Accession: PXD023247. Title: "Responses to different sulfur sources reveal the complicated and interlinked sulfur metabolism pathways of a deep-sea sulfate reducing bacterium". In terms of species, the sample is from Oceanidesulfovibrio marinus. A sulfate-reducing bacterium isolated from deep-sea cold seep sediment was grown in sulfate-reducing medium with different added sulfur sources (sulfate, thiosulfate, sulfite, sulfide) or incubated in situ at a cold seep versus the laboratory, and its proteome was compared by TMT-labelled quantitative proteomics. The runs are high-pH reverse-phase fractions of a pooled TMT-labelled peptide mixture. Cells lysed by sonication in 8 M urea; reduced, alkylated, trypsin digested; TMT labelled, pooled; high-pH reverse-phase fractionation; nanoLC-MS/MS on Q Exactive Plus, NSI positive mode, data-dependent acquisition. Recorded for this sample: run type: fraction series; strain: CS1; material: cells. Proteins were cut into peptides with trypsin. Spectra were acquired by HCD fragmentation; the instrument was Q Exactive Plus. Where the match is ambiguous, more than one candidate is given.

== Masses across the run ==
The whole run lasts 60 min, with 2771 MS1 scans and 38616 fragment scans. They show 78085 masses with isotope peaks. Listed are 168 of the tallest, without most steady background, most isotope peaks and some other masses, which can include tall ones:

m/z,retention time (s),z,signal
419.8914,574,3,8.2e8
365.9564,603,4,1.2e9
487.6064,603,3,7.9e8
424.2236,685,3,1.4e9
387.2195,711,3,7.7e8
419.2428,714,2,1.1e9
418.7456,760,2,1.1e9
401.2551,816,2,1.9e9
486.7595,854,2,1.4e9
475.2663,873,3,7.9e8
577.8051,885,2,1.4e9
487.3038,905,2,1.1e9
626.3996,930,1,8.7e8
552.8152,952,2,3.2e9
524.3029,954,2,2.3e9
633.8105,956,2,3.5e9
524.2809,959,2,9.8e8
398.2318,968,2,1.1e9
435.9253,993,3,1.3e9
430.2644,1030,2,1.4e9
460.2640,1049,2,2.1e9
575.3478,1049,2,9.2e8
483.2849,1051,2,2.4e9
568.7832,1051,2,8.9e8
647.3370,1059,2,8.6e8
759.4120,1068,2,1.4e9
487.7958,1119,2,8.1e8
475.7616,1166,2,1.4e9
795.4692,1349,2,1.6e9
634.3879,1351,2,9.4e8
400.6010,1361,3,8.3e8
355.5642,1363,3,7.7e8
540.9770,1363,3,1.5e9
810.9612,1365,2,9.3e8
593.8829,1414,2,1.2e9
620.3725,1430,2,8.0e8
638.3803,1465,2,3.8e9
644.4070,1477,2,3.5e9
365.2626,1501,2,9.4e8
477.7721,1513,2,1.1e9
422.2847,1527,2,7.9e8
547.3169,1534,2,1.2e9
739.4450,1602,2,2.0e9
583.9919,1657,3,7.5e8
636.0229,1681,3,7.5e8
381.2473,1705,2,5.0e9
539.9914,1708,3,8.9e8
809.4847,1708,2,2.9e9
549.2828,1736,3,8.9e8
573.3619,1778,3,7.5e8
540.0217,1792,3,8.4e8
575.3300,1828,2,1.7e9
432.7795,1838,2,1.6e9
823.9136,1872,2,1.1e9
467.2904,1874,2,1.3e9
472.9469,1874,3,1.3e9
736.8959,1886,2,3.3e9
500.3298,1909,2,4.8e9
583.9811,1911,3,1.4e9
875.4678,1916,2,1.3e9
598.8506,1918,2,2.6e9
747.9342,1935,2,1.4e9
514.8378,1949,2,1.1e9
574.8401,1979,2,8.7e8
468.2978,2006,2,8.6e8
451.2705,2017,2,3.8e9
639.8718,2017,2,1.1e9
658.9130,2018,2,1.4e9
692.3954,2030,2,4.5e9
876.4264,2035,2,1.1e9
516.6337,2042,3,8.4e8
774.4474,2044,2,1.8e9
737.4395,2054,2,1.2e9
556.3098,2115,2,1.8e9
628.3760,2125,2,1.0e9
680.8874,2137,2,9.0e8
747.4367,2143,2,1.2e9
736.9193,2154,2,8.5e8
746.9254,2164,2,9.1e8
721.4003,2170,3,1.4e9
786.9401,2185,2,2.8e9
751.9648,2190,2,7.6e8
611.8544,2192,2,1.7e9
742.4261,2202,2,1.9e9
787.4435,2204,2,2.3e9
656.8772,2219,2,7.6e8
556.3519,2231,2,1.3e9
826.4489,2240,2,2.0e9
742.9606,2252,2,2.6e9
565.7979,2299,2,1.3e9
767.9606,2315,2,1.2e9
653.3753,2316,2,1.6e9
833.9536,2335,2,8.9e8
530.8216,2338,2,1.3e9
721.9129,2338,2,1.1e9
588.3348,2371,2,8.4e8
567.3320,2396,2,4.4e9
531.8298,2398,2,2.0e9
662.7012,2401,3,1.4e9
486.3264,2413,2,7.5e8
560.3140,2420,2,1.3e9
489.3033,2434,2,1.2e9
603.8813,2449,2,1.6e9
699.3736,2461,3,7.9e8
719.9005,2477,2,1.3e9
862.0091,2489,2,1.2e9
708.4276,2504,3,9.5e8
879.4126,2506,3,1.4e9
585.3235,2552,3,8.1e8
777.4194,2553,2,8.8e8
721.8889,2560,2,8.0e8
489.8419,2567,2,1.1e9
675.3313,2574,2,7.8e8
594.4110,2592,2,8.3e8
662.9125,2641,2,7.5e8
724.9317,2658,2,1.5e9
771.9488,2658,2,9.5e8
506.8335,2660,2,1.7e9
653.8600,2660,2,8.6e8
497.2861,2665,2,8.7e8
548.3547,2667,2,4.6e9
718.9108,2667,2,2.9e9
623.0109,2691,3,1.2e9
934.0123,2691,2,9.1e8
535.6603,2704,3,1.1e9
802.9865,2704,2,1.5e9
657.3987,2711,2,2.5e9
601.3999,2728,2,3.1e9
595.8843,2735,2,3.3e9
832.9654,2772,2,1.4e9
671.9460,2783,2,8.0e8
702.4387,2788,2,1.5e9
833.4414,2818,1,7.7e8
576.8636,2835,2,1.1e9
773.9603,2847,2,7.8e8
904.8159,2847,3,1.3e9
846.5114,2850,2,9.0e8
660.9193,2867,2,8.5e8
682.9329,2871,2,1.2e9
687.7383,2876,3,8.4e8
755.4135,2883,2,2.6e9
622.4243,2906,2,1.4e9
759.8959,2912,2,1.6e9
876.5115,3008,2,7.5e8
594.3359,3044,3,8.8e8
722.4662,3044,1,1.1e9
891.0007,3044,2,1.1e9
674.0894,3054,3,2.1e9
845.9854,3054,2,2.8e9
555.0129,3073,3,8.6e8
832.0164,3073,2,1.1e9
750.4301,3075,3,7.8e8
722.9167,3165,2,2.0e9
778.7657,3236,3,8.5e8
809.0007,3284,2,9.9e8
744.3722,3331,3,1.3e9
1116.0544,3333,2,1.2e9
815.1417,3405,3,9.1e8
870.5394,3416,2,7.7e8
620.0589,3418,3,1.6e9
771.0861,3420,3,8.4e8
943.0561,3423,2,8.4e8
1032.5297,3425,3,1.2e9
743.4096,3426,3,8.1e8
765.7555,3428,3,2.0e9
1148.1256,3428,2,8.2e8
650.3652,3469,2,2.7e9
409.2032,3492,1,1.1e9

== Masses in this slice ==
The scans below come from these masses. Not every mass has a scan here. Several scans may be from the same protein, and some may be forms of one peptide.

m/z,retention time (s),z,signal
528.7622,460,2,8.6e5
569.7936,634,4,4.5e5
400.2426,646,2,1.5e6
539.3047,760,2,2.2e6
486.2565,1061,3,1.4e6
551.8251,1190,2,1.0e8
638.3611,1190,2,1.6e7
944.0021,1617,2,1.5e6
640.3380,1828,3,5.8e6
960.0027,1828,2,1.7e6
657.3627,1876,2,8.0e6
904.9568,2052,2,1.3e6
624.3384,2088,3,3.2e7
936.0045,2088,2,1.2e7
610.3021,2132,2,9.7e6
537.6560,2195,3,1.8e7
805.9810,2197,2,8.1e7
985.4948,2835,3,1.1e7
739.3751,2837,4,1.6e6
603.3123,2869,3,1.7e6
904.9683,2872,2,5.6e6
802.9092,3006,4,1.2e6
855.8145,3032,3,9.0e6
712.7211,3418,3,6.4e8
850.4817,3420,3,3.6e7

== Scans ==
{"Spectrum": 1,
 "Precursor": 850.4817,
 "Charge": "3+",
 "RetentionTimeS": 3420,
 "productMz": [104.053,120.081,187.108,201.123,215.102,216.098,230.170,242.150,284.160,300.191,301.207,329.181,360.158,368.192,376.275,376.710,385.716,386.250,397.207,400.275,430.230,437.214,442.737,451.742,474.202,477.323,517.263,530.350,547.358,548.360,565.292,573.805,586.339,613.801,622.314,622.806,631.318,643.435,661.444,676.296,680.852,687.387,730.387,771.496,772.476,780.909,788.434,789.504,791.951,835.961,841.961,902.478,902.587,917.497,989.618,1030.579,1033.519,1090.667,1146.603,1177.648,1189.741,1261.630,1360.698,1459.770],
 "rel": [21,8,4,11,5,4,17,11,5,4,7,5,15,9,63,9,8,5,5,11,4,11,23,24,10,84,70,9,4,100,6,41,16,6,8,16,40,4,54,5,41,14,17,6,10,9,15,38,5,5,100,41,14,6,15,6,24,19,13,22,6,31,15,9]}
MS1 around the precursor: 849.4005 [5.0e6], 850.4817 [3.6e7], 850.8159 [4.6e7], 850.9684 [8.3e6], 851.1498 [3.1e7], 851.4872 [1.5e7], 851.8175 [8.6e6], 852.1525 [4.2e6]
Peptide candidates:
  (tmt)-AVGETTNMLDVVTSLQLATK(tmt), 99%
From: Sulfurtransferase-like selenium metabolism protein YedF (yedF, A0ABX6NBY2)
Fragment matches: {"376.275": "y1", "477.323": "y2", "548.360": "y3", "661.444": "y4", "789.504": "y5", "902.587": "y6", "989.618": "y7", "1090.667": "y8", "1189.741": "y9", "301.207": "b1", "400.275": "b2", "586.339": "b4", "687.387": "b5", "788.434": "b6", "902.478": "b7", "1033.519": "b8", "1146.603": "b9", "1261.630": "b10", "1360.698": "b11", "1459.770": "b12", "530.350": "y3-H2O", "643.435": "y4-H2O", "771.496": "y5-H2O", "772.476": "y5-NH3", "386.250": "y5-H2O++", "187.108": "DV-CO internal", "201.123": "VT internal", "215.102": "DV internal", "216.098": "TN internal", "242.150": "LQ internal", "300.191": "VVT internal", "329.181": "SLQ internal", "360.158": "MLD internal", "430.230": "TSLQ internal", "474.202": "NMLD internal", "104.053": "imm M", "230.170": "tag ion"}

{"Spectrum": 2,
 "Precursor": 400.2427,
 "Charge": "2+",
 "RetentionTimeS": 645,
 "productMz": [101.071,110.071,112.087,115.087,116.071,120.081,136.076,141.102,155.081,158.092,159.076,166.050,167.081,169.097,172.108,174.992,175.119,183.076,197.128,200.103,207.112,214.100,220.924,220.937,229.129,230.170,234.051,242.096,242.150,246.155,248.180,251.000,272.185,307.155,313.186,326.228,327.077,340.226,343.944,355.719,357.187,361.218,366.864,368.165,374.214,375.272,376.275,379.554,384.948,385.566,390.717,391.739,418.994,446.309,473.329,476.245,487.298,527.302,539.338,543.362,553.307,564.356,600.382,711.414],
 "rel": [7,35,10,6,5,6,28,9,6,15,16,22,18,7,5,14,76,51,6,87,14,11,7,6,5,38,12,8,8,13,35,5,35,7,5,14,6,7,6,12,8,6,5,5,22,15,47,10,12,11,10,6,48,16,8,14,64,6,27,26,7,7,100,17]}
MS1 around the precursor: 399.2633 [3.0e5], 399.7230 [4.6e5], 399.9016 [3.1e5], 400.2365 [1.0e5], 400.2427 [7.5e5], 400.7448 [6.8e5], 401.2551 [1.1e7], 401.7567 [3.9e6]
Peptide candidates:
  AQILQAR, 99%
From: Tetratricopeptide repeat protein (DQK91_09365, A0A6P1ZHP8)
Fragment matches: {"175.119": "y1", "246.155": "y2", "374.214": "y3", "487.298": "y4", "600.382": "y5", "200.103": "b2", "313.186": "b3", "158.092": "y1-NH3", "229.129": "y2-NH3", "357.187": "y3-NH3", "711.414": "y6-NH3", "183.076": "b2-NH3", "172.108": "a2", "101.071": "imm Q", "112.087": "imm R-NH3"}

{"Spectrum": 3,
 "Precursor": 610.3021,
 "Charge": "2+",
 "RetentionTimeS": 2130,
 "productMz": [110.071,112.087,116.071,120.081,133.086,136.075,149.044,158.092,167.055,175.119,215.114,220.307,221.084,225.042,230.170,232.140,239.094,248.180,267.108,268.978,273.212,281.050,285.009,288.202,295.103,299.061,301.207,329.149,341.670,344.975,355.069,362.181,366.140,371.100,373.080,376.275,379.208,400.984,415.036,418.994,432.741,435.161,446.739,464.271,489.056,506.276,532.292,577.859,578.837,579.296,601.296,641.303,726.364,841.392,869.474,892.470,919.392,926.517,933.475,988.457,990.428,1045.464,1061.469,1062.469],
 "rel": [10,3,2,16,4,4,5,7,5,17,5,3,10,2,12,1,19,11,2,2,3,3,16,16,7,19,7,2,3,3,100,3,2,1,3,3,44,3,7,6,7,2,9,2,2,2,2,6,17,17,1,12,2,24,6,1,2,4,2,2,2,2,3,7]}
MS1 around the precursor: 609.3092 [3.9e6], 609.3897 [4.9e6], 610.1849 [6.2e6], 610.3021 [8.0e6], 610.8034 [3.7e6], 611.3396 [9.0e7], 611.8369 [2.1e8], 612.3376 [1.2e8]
Peptide candidates:
  (tmt)-AYDFDFGR, 99%
From: SAM-dependent methyltransferase (DQK91_18630, A0A6P1ZFA9)
Fragment matches: {"175.119": "y1", "232.140": "y2", "379.208": "y3", "641.303": "y5", "919.392": "y7", "301.207": "b1", "464.271": "b2", "579.296": "b3", "726.364": "b4", "841.392": "b5", "988.457": "b6", "158.092": "y1-NH3", "215.114": "y2-NH3", "362.181": "y3-NH3", "273.212": "a1", "601.296": "precursor-H2O++", "112.087": "imm R-NH3", "120.081": "imm F", "136.075": "imm Y", "230.170": "tag ion"}

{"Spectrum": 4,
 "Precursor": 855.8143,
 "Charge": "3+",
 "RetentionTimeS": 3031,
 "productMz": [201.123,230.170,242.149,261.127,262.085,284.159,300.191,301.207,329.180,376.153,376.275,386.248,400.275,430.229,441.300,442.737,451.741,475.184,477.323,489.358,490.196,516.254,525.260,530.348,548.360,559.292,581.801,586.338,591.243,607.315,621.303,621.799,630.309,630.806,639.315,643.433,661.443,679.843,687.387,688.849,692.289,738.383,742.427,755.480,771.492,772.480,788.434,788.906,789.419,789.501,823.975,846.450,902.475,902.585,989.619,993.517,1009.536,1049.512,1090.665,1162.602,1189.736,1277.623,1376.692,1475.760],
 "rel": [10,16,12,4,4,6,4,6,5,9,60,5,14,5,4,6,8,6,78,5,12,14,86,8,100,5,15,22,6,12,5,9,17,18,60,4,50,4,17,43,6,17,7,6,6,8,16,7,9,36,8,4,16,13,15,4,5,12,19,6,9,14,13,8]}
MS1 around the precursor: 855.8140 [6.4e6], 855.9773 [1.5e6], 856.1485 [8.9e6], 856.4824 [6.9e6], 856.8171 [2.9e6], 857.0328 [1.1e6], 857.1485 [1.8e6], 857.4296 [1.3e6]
Compared with scan 1, the neutral mass is about 16.00 Da heavier. The peaks in common include scan 1's y2, y3, y4, y5, y6, y7, y8 and y9. Moved by the same mass: scan 1's b8 to 1049.512, b9 to 1162.602, b10 to 1277.623, b11 to 1376.692, b12 to 1475.760.
Peptide candidates:
  (tmt)-AVGETTNM(ox)LDVVTSLQLATK(tmt), 99%
From: Sulfurtransferase-like selenium metabolism protein YedF (yedF, A0ABX6NBY2)
Fragment matches: {"376.275": "y1", "477.323": "y2", "548.360": "y3", "661.443": "y4", "789.501": "y5", "902.585": "y6", "989.619": "y7", "1090.665": "y8", "1189.736": "y9", "301.207": "b1", "400.275": "b2", "586.338": "b4", "687.387": "b5", "788.434": "b6", "902.475": "b7", "1049.512": "b8", "1162.602": "b9", "1277.623": "b10", "1376.692": "b11", "1475.760": "b12", "530.348": "y3-H2O", "643.433": "y4-H2O", "771.492": "y5-H2O", "772.480": "y5-NH3", "386.248": "y5-H2O++", "201.123": "VT internal", "242.149": "LQ internal", "261.127": "M(ox)L internal", "262.085": "NM(ox) internal", "300.191": "VVT internal", "329.180": "SLQ internal", "376.153": "M(ox)LD internal", "430.229": "TSLQ internal", "490.196": "NM(ox)LD internal", "230.170": "tag ion"}

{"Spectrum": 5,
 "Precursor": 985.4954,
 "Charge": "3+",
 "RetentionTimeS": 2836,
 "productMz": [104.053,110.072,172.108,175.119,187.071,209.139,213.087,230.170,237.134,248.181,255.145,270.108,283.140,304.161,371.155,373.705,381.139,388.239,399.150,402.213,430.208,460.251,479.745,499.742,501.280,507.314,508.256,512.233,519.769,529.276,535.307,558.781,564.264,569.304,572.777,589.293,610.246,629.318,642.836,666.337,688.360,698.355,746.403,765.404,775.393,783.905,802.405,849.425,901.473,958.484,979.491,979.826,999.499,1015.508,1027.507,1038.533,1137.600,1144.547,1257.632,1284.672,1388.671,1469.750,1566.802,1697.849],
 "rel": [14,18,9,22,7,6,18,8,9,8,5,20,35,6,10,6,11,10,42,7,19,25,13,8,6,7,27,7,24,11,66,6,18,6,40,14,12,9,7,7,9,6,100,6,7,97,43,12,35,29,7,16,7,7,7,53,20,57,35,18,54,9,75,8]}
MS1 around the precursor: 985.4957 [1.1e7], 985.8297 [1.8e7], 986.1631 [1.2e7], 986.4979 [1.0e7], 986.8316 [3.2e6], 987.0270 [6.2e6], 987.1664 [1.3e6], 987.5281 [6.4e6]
Peptide candidates:
  (tmt)-GTFPNPDGELMPGQFVHVNVEGVER, 99%
From: Efflux RND transporter periplasmic adaptor subunit (E8L03_11755, A0ABX6NG16)
Fragment matches: {"175.119": "y1", "304.161": "y2", "460.251": "y4", "589.293": "y5", "688.360": "y6", "802.405": "y7", "901.473": "y8", "1038.533": "y9", "519.769": "y9++", "1137.600": "y10", "569.304": "y10++", "1284.672": "y11", "642.836": "y11++", "1469.750": "y13", "1566.802": "y14", "783.905": "y14++", "1697.849": "y15", "849.425": "y15++", "388.239": "b2", "535.307": "b3", "746.403": "b5", "958.484": "b7", "1015.508": "b8", "1144.547": "b9", "1257.632": "b10", "1388.671": "b11", "1027.507": "b17++", "698.355": "y12-NH3++", "775.393": "y14-NH3++", "507.314": "a3", "979.491": "precursor-H2O+++", "979.826": "precursor-NH3+++", "187.071": "GE internal", "209.139": "VH-CO internal", "213.087": "PD internal", "237.134": "VH internal", "270.108": "PDG internal", "283.140": "PGQ internal", "399.150": "PDGE internal", "430.208": "PGQF internal", "512.233": "PDGEL internal", "529.276": "PGQFV internal", "610.246": "PNPDGE internal", "666.337": "PGQFVH internal", "104.053": "imm M", "110.072": "imm H", "230.170": "tag ion"}

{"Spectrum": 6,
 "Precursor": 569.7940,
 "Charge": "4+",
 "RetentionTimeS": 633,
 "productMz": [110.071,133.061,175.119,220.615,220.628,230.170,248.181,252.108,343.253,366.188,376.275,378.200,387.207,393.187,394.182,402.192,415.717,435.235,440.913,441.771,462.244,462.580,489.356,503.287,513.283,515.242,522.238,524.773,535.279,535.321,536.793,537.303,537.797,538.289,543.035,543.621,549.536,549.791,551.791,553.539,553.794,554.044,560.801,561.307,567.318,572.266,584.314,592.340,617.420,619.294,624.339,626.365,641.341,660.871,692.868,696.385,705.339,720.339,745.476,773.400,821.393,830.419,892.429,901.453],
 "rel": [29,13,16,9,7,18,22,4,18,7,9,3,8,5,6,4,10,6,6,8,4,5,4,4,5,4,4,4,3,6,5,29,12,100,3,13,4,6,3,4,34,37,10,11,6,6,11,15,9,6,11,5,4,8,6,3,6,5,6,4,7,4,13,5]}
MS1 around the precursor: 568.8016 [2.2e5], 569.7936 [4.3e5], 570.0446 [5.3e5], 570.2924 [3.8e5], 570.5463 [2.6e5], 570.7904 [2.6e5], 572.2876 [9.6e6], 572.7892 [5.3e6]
Peptide candidates:
  (tmt)-MEETTAHNQK(tmt)PGM(ox)TAR, 98%
From: Efflux RND transporter periplasmic adaptor subunit (E8L03_11755, A0ABX6NG16)
Fragment matches: {"175.119": "y1", "503.287": "y7++", "567.318": "y8++", "624.339": "y9++", "692.868": "y10++", "462.244": "y10+++", "619.294": "b3", "720.339": "b4", "821.393": "b5", "892.429": "b6", "515.242": "b7++", "572.266": "b8++", "543.621": "b10+++", "584.314": "y6-CH4SO", "535.321": "y8-CH4SO++", "592.340": "y9-CH4SO++", "660.871": "y10-CH4SO++", "553.794": "precursor-CH4SO++++", "110.071": "imm H", "230.170": "tag ion", "462.580": "y10+++ 13C", "554.044": "precursor-CH4SO++++ 13C"}

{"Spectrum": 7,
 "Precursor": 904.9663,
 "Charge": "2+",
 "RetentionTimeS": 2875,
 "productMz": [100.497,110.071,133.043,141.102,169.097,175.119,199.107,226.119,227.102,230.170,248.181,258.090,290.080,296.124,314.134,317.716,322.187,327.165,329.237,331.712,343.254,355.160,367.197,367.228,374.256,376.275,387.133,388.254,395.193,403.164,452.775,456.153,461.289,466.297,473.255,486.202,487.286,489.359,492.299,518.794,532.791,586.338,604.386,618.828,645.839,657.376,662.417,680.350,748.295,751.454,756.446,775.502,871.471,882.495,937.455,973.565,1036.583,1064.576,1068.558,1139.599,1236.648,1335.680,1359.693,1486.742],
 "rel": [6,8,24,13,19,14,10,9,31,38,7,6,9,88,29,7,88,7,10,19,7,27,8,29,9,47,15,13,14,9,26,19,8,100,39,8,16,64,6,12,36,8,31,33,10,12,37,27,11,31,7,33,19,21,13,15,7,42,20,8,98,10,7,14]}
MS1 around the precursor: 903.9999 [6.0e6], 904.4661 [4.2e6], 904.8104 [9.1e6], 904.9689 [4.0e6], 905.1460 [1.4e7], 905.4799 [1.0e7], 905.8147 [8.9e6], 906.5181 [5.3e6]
Peptide candidates:
  (tmt)-GADLAVDC(cam)LGGLDFR with an M+1 precursor, 99%
From: HesA/MoeB/ThiF family protein (E8L03_06805, A0ABX6NEK3)
Fragment matches: {"175.119": "y1", "322.187": "y2", "937.455": "y8", "1335.680": "y12", "473.255": "b3", "586.338": "b4", "657.376": "b5", "756.446": "b6", "871.471": "b7", "1486.742": "b13", "133.043": "imm C(cam)", "230.170": "tag ion"}

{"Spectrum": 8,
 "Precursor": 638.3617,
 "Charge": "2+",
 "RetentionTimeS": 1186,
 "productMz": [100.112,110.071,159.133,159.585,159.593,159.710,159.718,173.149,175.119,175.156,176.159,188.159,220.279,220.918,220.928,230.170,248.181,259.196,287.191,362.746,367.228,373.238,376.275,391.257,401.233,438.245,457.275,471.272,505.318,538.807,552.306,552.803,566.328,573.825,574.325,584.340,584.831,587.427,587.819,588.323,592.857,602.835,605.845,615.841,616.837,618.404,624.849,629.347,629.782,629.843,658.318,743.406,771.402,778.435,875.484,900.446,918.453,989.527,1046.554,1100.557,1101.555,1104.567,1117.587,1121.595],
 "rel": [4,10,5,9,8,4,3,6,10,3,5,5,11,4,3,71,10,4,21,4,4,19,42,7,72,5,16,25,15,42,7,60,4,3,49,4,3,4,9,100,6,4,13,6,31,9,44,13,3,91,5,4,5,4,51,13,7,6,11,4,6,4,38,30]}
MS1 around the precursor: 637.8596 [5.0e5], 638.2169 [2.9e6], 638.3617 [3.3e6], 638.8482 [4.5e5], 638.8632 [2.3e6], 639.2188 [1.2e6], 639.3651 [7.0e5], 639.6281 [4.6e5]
Peptide candidates:
  (tmt)-GNPC(cam)LEK(tmt), 99%
From: Sulfurtransferase-like selenium metabolism protein YedF (yedF, A0ABX6NBY2)
Fragment matches: {"376.275": "y1", "505.318": "y2", "618.404": "y3", "778.435": "y4", "875.484": "y5", "438.245": "y5++", "989.527": "y6", "287.191": "b1", "401.233": "b2", "658.318": "b4", "771.402": "b5", "900.446": "b6", "259.196": "a1", "373.238": "a2", "743.406": "a5", "629.347": "precursor-H2O++", "629.843": "precursor-NH3++", "230.170": "tag ion"}

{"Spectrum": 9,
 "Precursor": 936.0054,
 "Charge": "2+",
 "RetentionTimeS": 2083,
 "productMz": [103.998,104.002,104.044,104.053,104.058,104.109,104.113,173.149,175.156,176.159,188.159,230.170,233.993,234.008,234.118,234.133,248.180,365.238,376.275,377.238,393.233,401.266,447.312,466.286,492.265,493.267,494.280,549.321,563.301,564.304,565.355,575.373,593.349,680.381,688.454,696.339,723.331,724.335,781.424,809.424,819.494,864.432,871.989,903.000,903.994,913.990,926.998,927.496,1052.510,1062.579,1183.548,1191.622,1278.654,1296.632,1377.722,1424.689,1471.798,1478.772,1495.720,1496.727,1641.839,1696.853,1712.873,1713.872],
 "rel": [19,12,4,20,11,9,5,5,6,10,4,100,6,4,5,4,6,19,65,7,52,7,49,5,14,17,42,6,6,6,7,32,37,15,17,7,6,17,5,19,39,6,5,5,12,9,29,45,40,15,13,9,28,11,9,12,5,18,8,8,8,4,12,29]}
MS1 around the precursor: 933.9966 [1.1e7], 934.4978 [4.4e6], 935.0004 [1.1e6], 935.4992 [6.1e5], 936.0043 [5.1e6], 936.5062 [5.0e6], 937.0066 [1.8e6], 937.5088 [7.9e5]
Peptide candidates:
  (tmt)-YTVSEQDMLQAK(tmt), 99%
From: Efflux RND transporter periplasmic adaptor subunit (E8L03_11755, A0ABX6NG16)
Fragment matches: {"376.275": "y1", "447.312": "y2", "575.373": "y3", "688.454": "y4", "819.494": "y5", "1062.579": "y7", "1191.622": "y8", "1278.654": "y9", "1377.722": "y10", "1478.772": "y11", "393.233": "b1", "494.280": "b2", "593.349": "b3", "680.381": "b4", "809.424": "b5", "1052.510": "b7", "1183.548": "b8", "1296.632": "b9", "1424.689": "b10", "1495.720": "b11", "365.238": "a1", "466.286": "a2", "565.355": "a3", "781.424": "a5", "926.998": "precursor-H2O++", "927.496": "precursor-NH3++", "104.053": "imm M", "230.170": "tag ion", "1496.727": "b11 13C"}

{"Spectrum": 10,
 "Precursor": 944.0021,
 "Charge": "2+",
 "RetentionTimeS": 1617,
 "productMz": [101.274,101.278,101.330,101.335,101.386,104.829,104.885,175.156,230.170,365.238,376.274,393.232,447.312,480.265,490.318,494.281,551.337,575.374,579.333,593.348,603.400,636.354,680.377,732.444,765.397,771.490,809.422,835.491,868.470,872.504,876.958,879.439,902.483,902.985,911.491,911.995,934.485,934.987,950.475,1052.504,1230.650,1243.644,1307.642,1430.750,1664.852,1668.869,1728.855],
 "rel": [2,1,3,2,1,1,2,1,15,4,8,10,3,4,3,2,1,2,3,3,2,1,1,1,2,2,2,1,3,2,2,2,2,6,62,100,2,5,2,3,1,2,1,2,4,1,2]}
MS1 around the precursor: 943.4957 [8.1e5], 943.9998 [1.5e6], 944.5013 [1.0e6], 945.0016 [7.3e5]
Compared with scan 9, this peptide measures about 15.99 Da heavier. The peaks in common include scan 9's b2, b3, b4, b5, b7, y1, y2 and y3. Moved by the same mass: scan 9's y5 to 835.491.
Peptide candidates:
  (tmt)-YTVSEQDM(ox)LQAK(tmt), 99%
From: Efflux RND transporter periplasmic adaptor subunit (E8L03_11755, A0ABX6NG16)
Fragment matches: {"376.274": "y1", "447.312": "y2", "575.374": "y3", "835.491": "y5", "393.232": "b1", "494.281": "b2", "593.348": "b3", "680.377": "b4", "809.422": "b5", "1052.504": "b7", "771.490": "y5-CH4SO", "1230.650": "y9-CH4SO", "365.238": "a1", "911.995": "precursor-CH4SO++", "934.987": "precursor-H2O++", "230.170": "tag ion"}

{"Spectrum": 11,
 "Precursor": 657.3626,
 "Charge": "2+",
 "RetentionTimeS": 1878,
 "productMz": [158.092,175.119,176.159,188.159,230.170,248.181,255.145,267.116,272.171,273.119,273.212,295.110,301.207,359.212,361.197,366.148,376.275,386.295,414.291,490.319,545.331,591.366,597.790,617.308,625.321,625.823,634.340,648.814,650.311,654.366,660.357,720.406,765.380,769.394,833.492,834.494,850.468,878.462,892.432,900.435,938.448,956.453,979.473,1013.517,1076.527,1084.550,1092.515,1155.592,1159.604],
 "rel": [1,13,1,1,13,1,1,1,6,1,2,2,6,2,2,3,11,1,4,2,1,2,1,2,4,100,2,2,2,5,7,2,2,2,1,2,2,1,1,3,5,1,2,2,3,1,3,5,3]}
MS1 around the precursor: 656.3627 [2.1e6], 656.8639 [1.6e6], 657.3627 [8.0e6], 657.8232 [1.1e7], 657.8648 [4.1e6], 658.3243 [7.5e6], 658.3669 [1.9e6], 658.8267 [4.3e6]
Peptide candidates:
  (tmt)-ALMDYDK(tmt), 98%
From: Tetratricopeptide repeat protein (DQK91_09365, A0A6P1ZHP8)
Fragment matches: {"376.275": "y1", "654.366": "y3", "769.394": "y4", "900.435": "y5", "1013.517": "y6", "301.207": "b1", "414.291": "b2", "545.331": "b3", "660.357": "b4", "938.448": "b6", "273.212": "a1", "386.295": "a2", "230.170": "tag ion"}

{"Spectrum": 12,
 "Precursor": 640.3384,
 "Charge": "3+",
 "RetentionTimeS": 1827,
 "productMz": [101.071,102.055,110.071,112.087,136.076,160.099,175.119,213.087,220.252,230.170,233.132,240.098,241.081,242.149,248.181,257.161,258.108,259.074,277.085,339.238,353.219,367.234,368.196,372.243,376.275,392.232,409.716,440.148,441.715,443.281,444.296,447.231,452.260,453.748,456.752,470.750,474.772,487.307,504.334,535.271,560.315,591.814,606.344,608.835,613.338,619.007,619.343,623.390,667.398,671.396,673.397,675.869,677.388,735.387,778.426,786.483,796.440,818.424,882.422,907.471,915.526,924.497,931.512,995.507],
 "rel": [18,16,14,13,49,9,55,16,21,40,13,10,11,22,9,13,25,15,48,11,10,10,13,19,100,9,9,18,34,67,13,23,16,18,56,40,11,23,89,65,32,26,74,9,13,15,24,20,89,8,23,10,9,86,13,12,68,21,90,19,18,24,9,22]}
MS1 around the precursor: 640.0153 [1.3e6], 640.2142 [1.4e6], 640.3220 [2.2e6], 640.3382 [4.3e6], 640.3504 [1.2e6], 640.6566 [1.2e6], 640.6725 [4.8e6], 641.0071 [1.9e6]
Peptide candidates:
  (tmt)-AAAYEM(ox)IQEYQK(tmt), 99%
From: Tetratricopeptide repeat protein (DQK91_09365, A0A6P1ZHP8)
Fragment matches: {"376.275": "y1", "504.334": "y2", "667.398": "y3", "796.440": "y4", "924.497": "y5", "372.243": "b2", "443.281": "b3", "606.344": "b4", "735.387": "b5", "882.422": "b6", "995.507": "b7", "487.307": "y2-NH3", "778.426": "y4-H2O", "907.471": "y5-NH3", "453.748": "y5-H2O++", "818.424": "b6-CH4SO", "931.512": "b7-CH4SO", "619.007": "precursor-CH4SO+++", "240.098": "QE-H2O internal", "242.149": "IQ internal", "258.108": "QE internal", "259.074": "EM(ox)-H2O internal", "277.085": "EM(ox) internal", "440.148": "YEM(ox) internal", "101.071": "imm Q", "102.055": "imm E", "136.076": "imm Y", "230.170": "tag ion", "619.343": "precursor-CH4SO+++ 13C"}

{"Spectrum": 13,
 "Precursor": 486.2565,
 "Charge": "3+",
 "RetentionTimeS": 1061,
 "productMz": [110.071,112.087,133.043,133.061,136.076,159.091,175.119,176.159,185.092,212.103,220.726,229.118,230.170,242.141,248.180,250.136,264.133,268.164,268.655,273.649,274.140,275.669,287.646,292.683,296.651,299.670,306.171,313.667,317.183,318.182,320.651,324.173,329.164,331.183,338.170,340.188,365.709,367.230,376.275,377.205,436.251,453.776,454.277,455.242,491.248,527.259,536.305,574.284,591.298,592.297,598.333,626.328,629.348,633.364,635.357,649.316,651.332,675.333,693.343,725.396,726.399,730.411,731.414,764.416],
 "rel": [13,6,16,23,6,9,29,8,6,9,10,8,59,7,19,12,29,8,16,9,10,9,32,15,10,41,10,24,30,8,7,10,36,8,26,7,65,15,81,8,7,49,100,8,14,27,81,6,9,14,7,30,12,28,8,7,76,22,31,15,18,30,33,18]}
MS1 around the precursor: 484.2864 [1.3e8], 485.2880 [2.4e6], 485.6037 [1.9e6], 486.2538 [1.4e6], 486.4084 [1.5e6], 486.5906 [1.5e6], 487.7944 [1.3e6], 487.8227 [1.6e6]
Peptide candidates:
  (tmt)-M(ox)NTTLDC(cam)K(tmt), 99%
From: Sulfurtransferase-like selenium metabolism protein YedF (yedF, A0ABX6NBY2)
Fragment matches: {"376.275": "y1", "536.305": "y2", "268.655": "y2++", "651.332": "y3", "764.416": "y4", "377.205": "b1", "491.248": "b2", "592.297": "b3", "693.343": "b4", "574.284": "b3-H2O", "629.348": "b4-CH4SO", "675.333": "b4-H2O", "133.043": "imm C(cam)", "230.170": "tag ion"}

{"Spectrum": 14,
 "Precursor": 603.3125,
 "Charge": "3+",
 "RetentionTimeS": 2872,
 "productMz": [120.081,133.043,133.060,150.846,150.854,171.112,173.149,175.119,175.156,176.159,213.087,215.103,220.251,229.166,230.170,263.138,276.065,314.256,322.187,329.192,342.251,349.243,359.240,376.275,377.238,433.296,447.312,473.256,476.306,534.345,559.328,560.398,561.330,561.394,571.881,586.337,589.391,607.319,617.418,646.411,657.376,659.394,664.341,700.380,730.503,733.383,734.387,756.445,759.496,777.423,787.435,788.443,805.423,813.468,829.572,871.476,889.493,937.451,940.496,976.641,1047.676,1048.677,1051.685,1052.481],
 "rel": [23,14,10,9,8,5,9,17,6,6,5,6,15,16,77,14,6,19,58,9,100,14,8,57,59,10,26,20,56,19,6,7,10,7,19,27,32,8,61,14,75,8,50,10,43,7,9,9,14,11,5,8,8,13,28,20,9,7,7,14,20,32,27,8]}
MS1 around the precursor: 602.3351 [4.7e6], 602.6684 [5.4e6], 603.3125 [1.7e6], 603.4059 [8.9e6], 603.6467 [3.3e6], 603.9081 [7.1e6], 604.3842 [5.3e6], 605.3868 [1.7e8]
Peptide candidates:
  (tmt)-GADLAVDC(cam)LGGLDFR, 99%
From: HesA/MoeB/ThiF family protein (E8L03_06805, A0ABX6NEK3)
Fragment matches: {"175.119": "y1", "322.187": "y2", "607.319": "y5", "664.341": "y6", "777.423": "y7", "937.451": "y8", "1052.481": "y9", "473.256": "b3", "586.337": "b4", "657.376": "b5", "756.445": "b6", "871.476": "b7", "120.081": "imm F", "133.043": "imm C(cam)", "230.170": "tag ion"}
Likely interfering peptide: (tmt)-FVIGLAK(tmt)/2 at m/z 603.41, with y1 376.275, y2 447.312, b2 476.306, y3 560.398, b3 589.391, y4 617.418, b4 646.411, y5 730.503, b5 759.496, y6 829.572

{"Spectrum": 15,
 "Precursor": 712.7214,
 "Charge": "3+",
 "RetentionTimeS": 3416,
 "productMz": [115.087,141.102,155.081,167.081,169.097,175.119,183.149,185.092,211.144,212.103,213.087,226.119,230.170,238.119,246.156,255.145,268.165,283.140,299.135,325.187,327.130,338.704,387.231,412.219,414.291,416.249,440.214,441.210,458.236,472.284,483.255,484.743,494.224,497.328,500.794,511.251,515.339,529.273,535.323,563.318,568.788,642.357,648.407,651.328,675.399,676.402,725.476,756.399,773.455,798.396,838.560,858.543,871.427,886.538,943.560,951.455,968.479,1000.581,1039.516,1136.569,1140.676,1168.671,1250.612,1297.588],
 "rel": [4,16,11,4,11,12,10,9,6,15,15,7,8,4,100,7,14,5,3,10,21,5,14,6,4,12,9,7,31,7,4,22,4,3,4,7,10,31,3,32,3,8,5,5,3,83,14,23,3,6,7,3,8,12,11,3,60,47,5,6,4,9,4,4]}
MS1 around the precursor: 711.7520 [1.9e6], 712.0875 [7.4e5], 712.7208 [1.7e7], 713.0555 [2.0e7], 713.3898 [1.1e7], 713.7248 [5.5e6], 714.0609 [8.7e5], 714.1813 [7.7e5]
Peptide candidates:
  (tmt)-WFLPLGGPAPDNLAPDAR, 99%
From: ABC transporter substrate-binding protein (E8L03_11720, A0ABX6NG55)
Fragment matches: {"175.119": "y1", "246.156": "y2", "458.236": "y4", "529.273": "y5", "642.357": "y6", "756.399": "y7", "871.427": "y8", "968.479": "y9", "484.743": "y9++", "1039.516": "y10", "1136.569": "y11", "568.788": "y11++", "1250.612": "y13", "416.249": "b1", "563.318": "b2", "676.402": "b3", "773.455": "b4", "886.538": "b5", "943.560": "b6", "1000.581": "b7", "1168.671": "b9", "441.210": "y4-NH3", "951.455": "y9-NH3", "511.251": "y10-H2O++", "535.323": "a2", "648.407": "a3", "858.543": "a5", "1140.676": "a9", "141.102": "PA-CO internal", "155.081": "GP internal", "169.097": "PA internal", "183.149": "LP-CO internal", "185.092": "PD-CO internal", "211.144": "LP internal", "212.103": "GGP internal", "213.087": "PD internal", "226.119": "GPA internal", "268.165": "PLG internal", "283.140": "GGPA internal", "325.187": "PLGG internal", "327.130": "PDN internal", "440.214": "PDNL internal", "230.170": "tag ion"}

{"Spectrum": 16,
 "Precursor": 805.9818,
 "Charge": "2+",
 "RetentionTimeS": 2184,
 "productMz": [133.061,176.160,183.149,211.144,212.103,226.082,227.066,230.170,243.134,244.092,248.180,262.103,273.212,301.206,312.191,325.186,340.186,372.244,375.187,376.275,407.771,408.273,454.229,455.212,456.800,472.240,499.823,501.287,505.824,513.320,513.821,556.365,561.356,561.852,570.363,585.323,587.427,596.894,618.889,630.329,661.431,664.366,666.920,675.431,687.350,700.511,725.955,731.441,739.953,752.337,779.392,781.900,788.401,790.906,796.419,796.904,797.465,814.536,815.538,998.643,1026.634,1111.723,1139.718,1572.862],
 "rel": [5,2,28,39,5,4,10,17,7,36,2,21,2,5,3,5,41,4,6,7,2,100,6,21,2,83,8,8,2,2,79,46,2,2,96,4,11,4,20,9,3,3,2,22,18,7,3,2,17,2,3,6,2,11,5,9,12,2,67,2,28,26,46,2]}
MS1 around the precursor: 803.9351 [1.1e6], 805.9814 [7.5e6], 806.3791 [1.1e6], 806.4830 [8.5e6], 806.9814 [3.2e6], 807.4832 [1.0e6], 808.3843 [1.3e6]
Peptide candidates:
  (tmt)-K(tmt)IDPNIPLEN, 99%
From: Tetratricopeptide repeat protein (DQK91_09365, A0A6P1ZHP8)
Fragment matches: {"133.061": "y1", "262.103": "y2", "375.187": "y3", "472.240": "y4", "585.323": "y5", "796.419": "y7", "587.427": "b1", "700.511": "b2", "815.538": "b3", "1026.634": "b5", "513.821": "b5++", "1139.718": "b6", "570.363": "b6++", "618.889": "b7++", "675.431": "b8++", "739.953": "b9++", "244.092": "y2-H2O", "454.229": "y4-H2O", "455.212": "y4-NH3", "779.392": "y7-NH3", "561.356": "b6-H2O++", "561.852": "b6-NH3++", "666.920": "b8-NH3++", "731.441": "b9-NH3++", "998.643": "a5", "1111.723": "a6", "797.465": "precursor-NH3++", "183.149": "IP-CO internal", "211.144": "IP internal", "212.103": "PN internal", "243.134": "LE internal", "325.186": "PNI internal", "340.186": "PLE internal", "664.366": "PNIPLE internal", "230.170": "tag ion"}

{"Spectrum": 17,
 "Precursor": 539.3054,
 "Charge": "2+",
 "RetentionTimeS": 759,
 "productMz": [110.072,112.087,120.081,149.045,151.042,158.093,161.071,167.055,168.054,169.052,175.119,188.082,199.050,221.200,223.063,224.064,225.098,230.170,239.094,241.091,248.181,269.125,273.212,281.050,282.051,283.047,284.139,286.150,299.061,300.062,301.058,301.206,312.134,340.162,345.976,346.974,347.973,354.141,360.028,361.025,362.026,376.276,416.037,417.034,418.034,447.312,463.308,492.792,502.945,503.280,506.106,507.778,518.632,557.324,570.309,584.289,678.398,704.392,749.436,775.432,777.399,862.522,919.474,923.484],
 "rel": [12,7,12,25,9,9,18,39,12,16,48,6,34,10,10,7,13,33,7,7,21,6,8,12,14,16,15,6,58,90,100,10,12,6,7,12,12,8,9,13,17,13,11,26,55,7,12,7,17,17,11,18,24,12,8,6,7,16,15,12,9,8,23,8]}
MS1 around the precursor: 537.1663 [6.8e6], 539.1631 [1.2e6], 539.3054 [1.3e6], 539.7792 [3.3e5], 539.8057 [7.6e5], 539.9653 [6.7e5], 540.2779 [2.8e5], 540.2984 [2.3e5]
Peptide candidates:
  (tmt)-AAQGFAQR, 75%
From: Tetratricopeptide repeat protein (DQK91_09365, A0A6P1ZHP8), if the peptide is right
Fragment matches: {"175.119": "y1", "777.399": "y7", "301.206": "b1", "557.324": "b4", "704.392": "b5", "775.432": "b6", "158.093": "y1-NH3", "286.150": "y2-NH3", "273.212": "a1", "112.087": "imm R-NH3", "120.081": "imm F", "230.170": "tag ion"}

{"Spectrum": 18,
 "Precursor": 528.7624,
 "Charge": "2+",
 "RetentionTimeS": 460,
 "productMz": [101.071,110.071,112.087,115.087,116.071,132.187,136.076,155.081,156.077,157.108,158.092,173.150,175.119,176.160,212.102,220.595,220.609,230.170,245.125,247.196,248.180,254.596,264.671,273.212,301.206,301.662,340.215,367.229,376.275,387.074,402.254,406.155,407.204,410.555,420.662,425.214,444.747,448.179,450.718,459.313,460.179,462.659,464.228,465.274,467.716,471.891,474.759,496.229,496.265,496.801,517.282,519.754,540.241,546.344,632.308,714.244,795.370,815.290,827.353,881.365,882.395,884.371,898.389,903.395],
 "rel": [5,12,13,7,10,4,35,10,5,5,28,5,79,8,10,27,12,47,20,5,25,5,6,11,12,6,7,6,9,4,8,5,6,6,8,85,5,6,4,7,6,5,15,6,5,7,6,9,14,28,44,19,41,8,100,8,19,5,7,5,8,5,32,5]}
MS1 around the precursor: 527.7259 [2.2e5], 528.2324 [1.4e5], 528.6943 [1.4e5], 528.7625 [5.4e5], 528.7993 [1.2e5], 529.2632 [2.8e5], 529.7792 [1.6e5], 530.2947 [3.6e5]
Peptide candidates:
  (tmt)-ATDDYSR, 98%
From: Tetratricopeptide repeat protein (DQK91_09365, A0A6P1ZHP8)
Fragment matches: {"175.119": "y1", "425.214": "y3", "540.241": "y4", "301.206": "b1", "402.254": "b2", "517.282": "b3", "632.308": "b4", "795.370": "b5", "882.395": "b6", "157.108": "y1-H2O", "158.092": "y1-NH3", "245.125": "y2-NH3", "407.204": "y3-H2O", "273.212": "a1", "519.754": "precursor-H2O++", "112.087": "imm R-NH3", "136.076": "imm Y", "230.170": "tag ion"}

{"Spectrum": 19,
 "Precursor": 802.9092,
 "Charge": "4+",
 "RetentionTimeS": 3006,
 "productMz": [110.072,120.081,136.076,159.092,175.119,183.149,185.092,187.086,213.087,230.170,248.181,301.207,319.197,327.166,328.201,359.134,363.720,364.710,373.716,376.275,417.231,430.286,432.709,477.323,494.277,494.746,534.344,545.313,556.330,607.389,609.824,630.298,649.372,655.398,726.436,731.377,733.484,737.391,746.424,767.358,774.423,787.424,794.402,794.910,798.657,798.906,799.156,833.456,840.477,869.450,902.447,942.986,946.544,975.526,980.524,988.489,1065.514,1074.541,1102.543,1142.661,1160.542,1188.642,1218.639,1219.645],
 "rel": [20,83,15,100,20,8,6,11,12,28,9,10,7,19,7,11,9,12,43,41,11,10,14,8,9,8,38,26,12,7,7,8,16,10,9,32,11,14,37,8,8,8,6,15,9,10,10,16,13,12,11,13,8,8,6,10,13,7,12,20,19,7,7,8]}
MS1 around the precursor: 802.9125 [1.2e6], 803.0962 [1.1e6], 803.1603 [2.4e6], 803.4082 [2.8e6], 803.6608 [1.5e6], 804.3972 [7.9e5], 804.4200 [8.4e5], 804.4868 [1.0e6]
Peptide candidates: no peptide assigned

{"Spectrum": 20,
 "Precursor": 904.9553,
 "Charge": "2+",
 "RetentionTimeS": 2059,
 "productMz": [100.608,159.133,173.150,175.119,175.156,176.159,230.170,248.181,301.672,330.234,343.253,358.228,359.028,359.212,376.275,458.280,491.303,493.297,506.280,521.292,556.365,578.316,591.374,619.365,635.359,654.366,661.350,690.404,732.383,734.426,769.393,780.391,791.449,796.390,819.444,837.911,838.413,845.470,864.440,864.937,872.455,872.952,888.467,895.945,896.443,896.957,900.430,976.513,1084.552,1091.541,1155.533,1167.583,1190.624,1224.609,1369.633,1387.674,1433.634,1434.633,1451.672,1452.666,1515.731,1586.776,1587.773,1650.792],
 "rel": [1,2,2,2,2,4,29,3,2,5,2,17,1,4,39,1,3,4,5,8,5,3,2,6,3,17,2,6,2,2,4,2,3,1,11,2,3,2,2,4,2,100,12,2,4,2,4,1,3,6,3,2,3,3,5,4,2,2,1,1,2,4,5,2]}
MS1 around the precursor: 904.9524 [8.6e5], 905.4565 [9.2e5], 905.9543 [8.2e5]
Against scan 11, this peptide measures about 495.19 Da heavier. The peaks in common include scan 11's y1, y3, y4 and y5. Moved by the same mass: that scan's b1 to 796.390 (b5 here), b4 to 1155.533 (b8 here), b6 to 1433.634 (b10 here).
Peptide candidates:
  (tmt)-QYGM(ox)ALMDYDK(tmt), 99%
From: Tetratricopeptide repeat protein (DQK91_09365, A0A6P1ZHP8)
Fragment matches: {"376.275": "y1", "491.303": "y2", "654.366": "y3", "769.393": "y4", "900.430": "y5", "1084.552": "y7", "1451.672": "y10", "358.228": "b1", "521.292": "b2", "578.316": "b3", "796.390": "b5", "1155.533": "b8", "1433.634": "b10", "1224.609": "y9-CH4SO", "1387.674": "y10-CH4SO", "1434.633": "y10-NH3", "661.350": "b4-CH4SO", "732.383": "b5-CH4SO", "845.470": "b6-CH4SO", "976.513": "b7-CH4SO", "1091.541": "b8-CH4SO", "1369.633": "b10-CH4SO", "330.234": "a1", "493.297": "a2", "872.952": "precursor-CH4SO++", "895.945": "precursor-H2O++", "896.443": "precursor-NH3++", "230.170": "tag ion", "1452.666": "y10 13C"}

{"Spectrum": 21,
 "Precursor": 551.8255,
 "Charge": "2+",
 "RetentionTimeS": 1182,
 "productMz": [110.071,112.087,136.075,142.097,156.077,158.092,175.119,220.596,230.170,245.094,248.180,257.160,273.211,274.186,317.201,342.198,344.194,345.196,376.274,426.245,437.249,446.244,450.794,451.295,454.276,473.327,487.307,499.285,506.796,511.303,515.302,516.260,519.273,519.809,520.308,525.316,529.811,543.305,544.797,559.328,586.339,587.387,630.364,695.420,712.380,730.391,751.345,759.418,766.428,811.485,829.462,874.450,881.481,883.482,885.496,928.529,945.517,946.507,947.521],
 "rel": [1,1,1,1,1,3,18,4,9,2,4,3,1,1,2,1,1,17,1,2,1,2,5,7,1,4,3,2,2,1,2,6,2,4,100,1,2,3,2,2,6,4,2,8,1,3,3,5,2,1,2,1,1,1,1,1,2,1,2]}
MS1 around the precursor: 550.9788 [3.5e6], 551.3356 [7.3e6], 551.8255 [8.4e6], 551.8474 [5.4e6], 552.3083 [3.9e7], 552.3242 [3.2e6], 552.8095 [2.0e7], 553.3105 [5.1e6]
Peptide candidates:
  (tmt)-GNDITVVR, 40%
From: ABC transporter substrate-binding protein (E8L03_11720, A0ABX6NG55), if the peptide is right
Fragment matches: {"175.119": "y1", "274.186": "y2", "587.387": "y5", "516.260": "b3", "730.391": "b5", "829.462": "b6", "928.529": "b7", "158.092": "y1-NH3", "257.160": "y2-NH3", "712.380": "b5-H2O", "543.305": "precursor-NH3++", "112.087": "imm R-NH3", "230.170": "tag ion"}

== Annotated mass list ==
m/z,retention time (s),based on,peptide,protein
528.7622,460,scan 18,(tmt)-ATDDYSR,Tetratricopeptide repeat protein (A0A6P1ZHP8)
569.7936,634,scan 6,(tmt)-MEETTAHNQK(tmt)PGM(ox)TAR,Efflux RND transporter periplasmic adaptor subunit (A0ABX6NG16)
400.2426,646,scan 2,AQILQAR,Tetratricopeptide repeat protein (A0A6P1ZHP8)
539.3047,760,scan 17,(tmt)-AAQGFAQR (uncertain),"Tetratricopeptide repeat protein (A0A6P1ZHP8), if the peptide is right"
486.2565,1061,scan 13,(tmt)-M(ox)NTTLDC(cam)K(tmt),yedF
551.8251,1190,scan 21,(tmt)-GNDITVVR (only a guess),"ABC transporter substrate-binding protein (A0ABX6NG55), if the peptide is right"
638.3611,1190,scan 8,(tmt)-GNPC(cam)LEK(tmt),yedF
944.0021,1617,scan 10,(tmt)-YTVSEQDM(ox)LQAK(tmt),Efflux RND transporter periplasmic adaptor subunit (A0ABX6NG16)
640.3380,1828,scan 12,(tmt)-AAAYEM(ox)IQEYQK(tmt),Tetratricopeptide repeat protein (A0A6P1ZHP8)
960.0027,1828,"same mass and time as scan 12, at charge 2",(tmt)-AAAYEM(ox)IQEYQK(tmt),Tetratricopeptide repeat protein (A0A6P1ZHP8)
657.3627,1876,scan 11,(tmt)-ALMDYDK(tmt),Tetratricopeptide repeat protein (A0A6P1ZHP8)
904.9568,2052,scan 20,(tmt)-QYGM(ox)ALMDYDK(tmt),Tetratricopeptide repeat protein (A0A6P1ZHP8)
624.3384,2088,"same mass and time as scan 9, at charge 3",(tmt)-YTVSEQDMLQAK(tmt),Efflux RND transporter periplasmic adaptor subunit (A0ABX6NG16)
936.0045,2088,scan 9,(tmt)-YTVSEQDMLQAK(tmt),Efflux RND transporter periplasmic adaptor subunit (A0ABX6NG16)
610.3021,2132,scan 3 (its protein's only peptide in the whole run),(tmt)-AYDFDFGR,SAM-dependent methyltransferase (A0A6P1ZFA9) (rests on one peptide)
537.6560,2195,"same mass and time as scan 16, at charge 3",(tmt)-K(tmt)IDPNIPLEN,Tetratricopeptide repeat protein (A0A6P1ZHP8)
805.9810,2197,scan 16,(tmt)-K(tmt)IDPNIPLEN,Tetratricopeptide repeat protein (A0A6P1ZHP8)
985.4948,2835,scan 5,(tmt)-GTFPNPDGELMPGQFVHVNVEGVER,Efflux RND transporter periplasmic adaptor subunit (A0ABX6NG16)
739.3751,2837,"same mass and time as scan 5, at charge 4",(tmt)-GTFPNPDGELMPGQFVHVNVEGVER,Efflux RND transporter periplasmic adaptor subunit (A0ABX6NG16)
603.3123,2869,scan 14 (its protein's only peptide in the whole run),(tmt)-GADLAVDC(cam)LGGLDFR,HesA/MoeB/ThiF family protein (A0ABX6NEK3) (rests on one peptide)
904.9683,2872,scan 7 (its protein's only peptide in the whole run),(tmt)-GADLAVDC(cam)LGGLDFR with an M+1 precursor,HesA/MoeB/ThiF family protein (A0ABX6NEK3) (rests on one peptide)
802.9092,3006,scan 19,unknown,-
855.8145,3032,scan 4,(tmt)-AVGETTNM(ox)LDVVTSLQLATK(tmt),yedF
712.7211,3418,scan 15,(tmt)-WFLPLGGPAPDNLAPDAR,ABC transporter substrate-binding protein (A0ABX6NG55)
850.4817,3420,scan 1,(tmt)-AVGETTNMLDVVTSLQLATK(tmt),yedF

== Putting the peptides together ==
- Scans 1, 4, 8 and 13: 3 peptides of Sulfurtransferase-like selenium metabolism protein YedF (yedF, A0ABX6NBY2). These scans cover residues 1-8, 149-155 and 183-202 of its 206 residues.
- Scans 2, 11, 12, 16, 18 and 20: 6 peptides of Tetratricopeptide repeat protein (DQK91_09365, A0A6P1ZHP8). These scans cover residues 149-155, 222-228, 252-262, 278-289 and 333-342 of its 342 residues. Scan 17 may belong here too.
- Scans 5, 6, 9 and 10: 3 peptides of Efflux RND transporter periplasmic adaptor subunit (E8L03_11755, A0ABX6NG16). These scans cover residues 1-16, 235-246 and 298-322 of its 412 residues.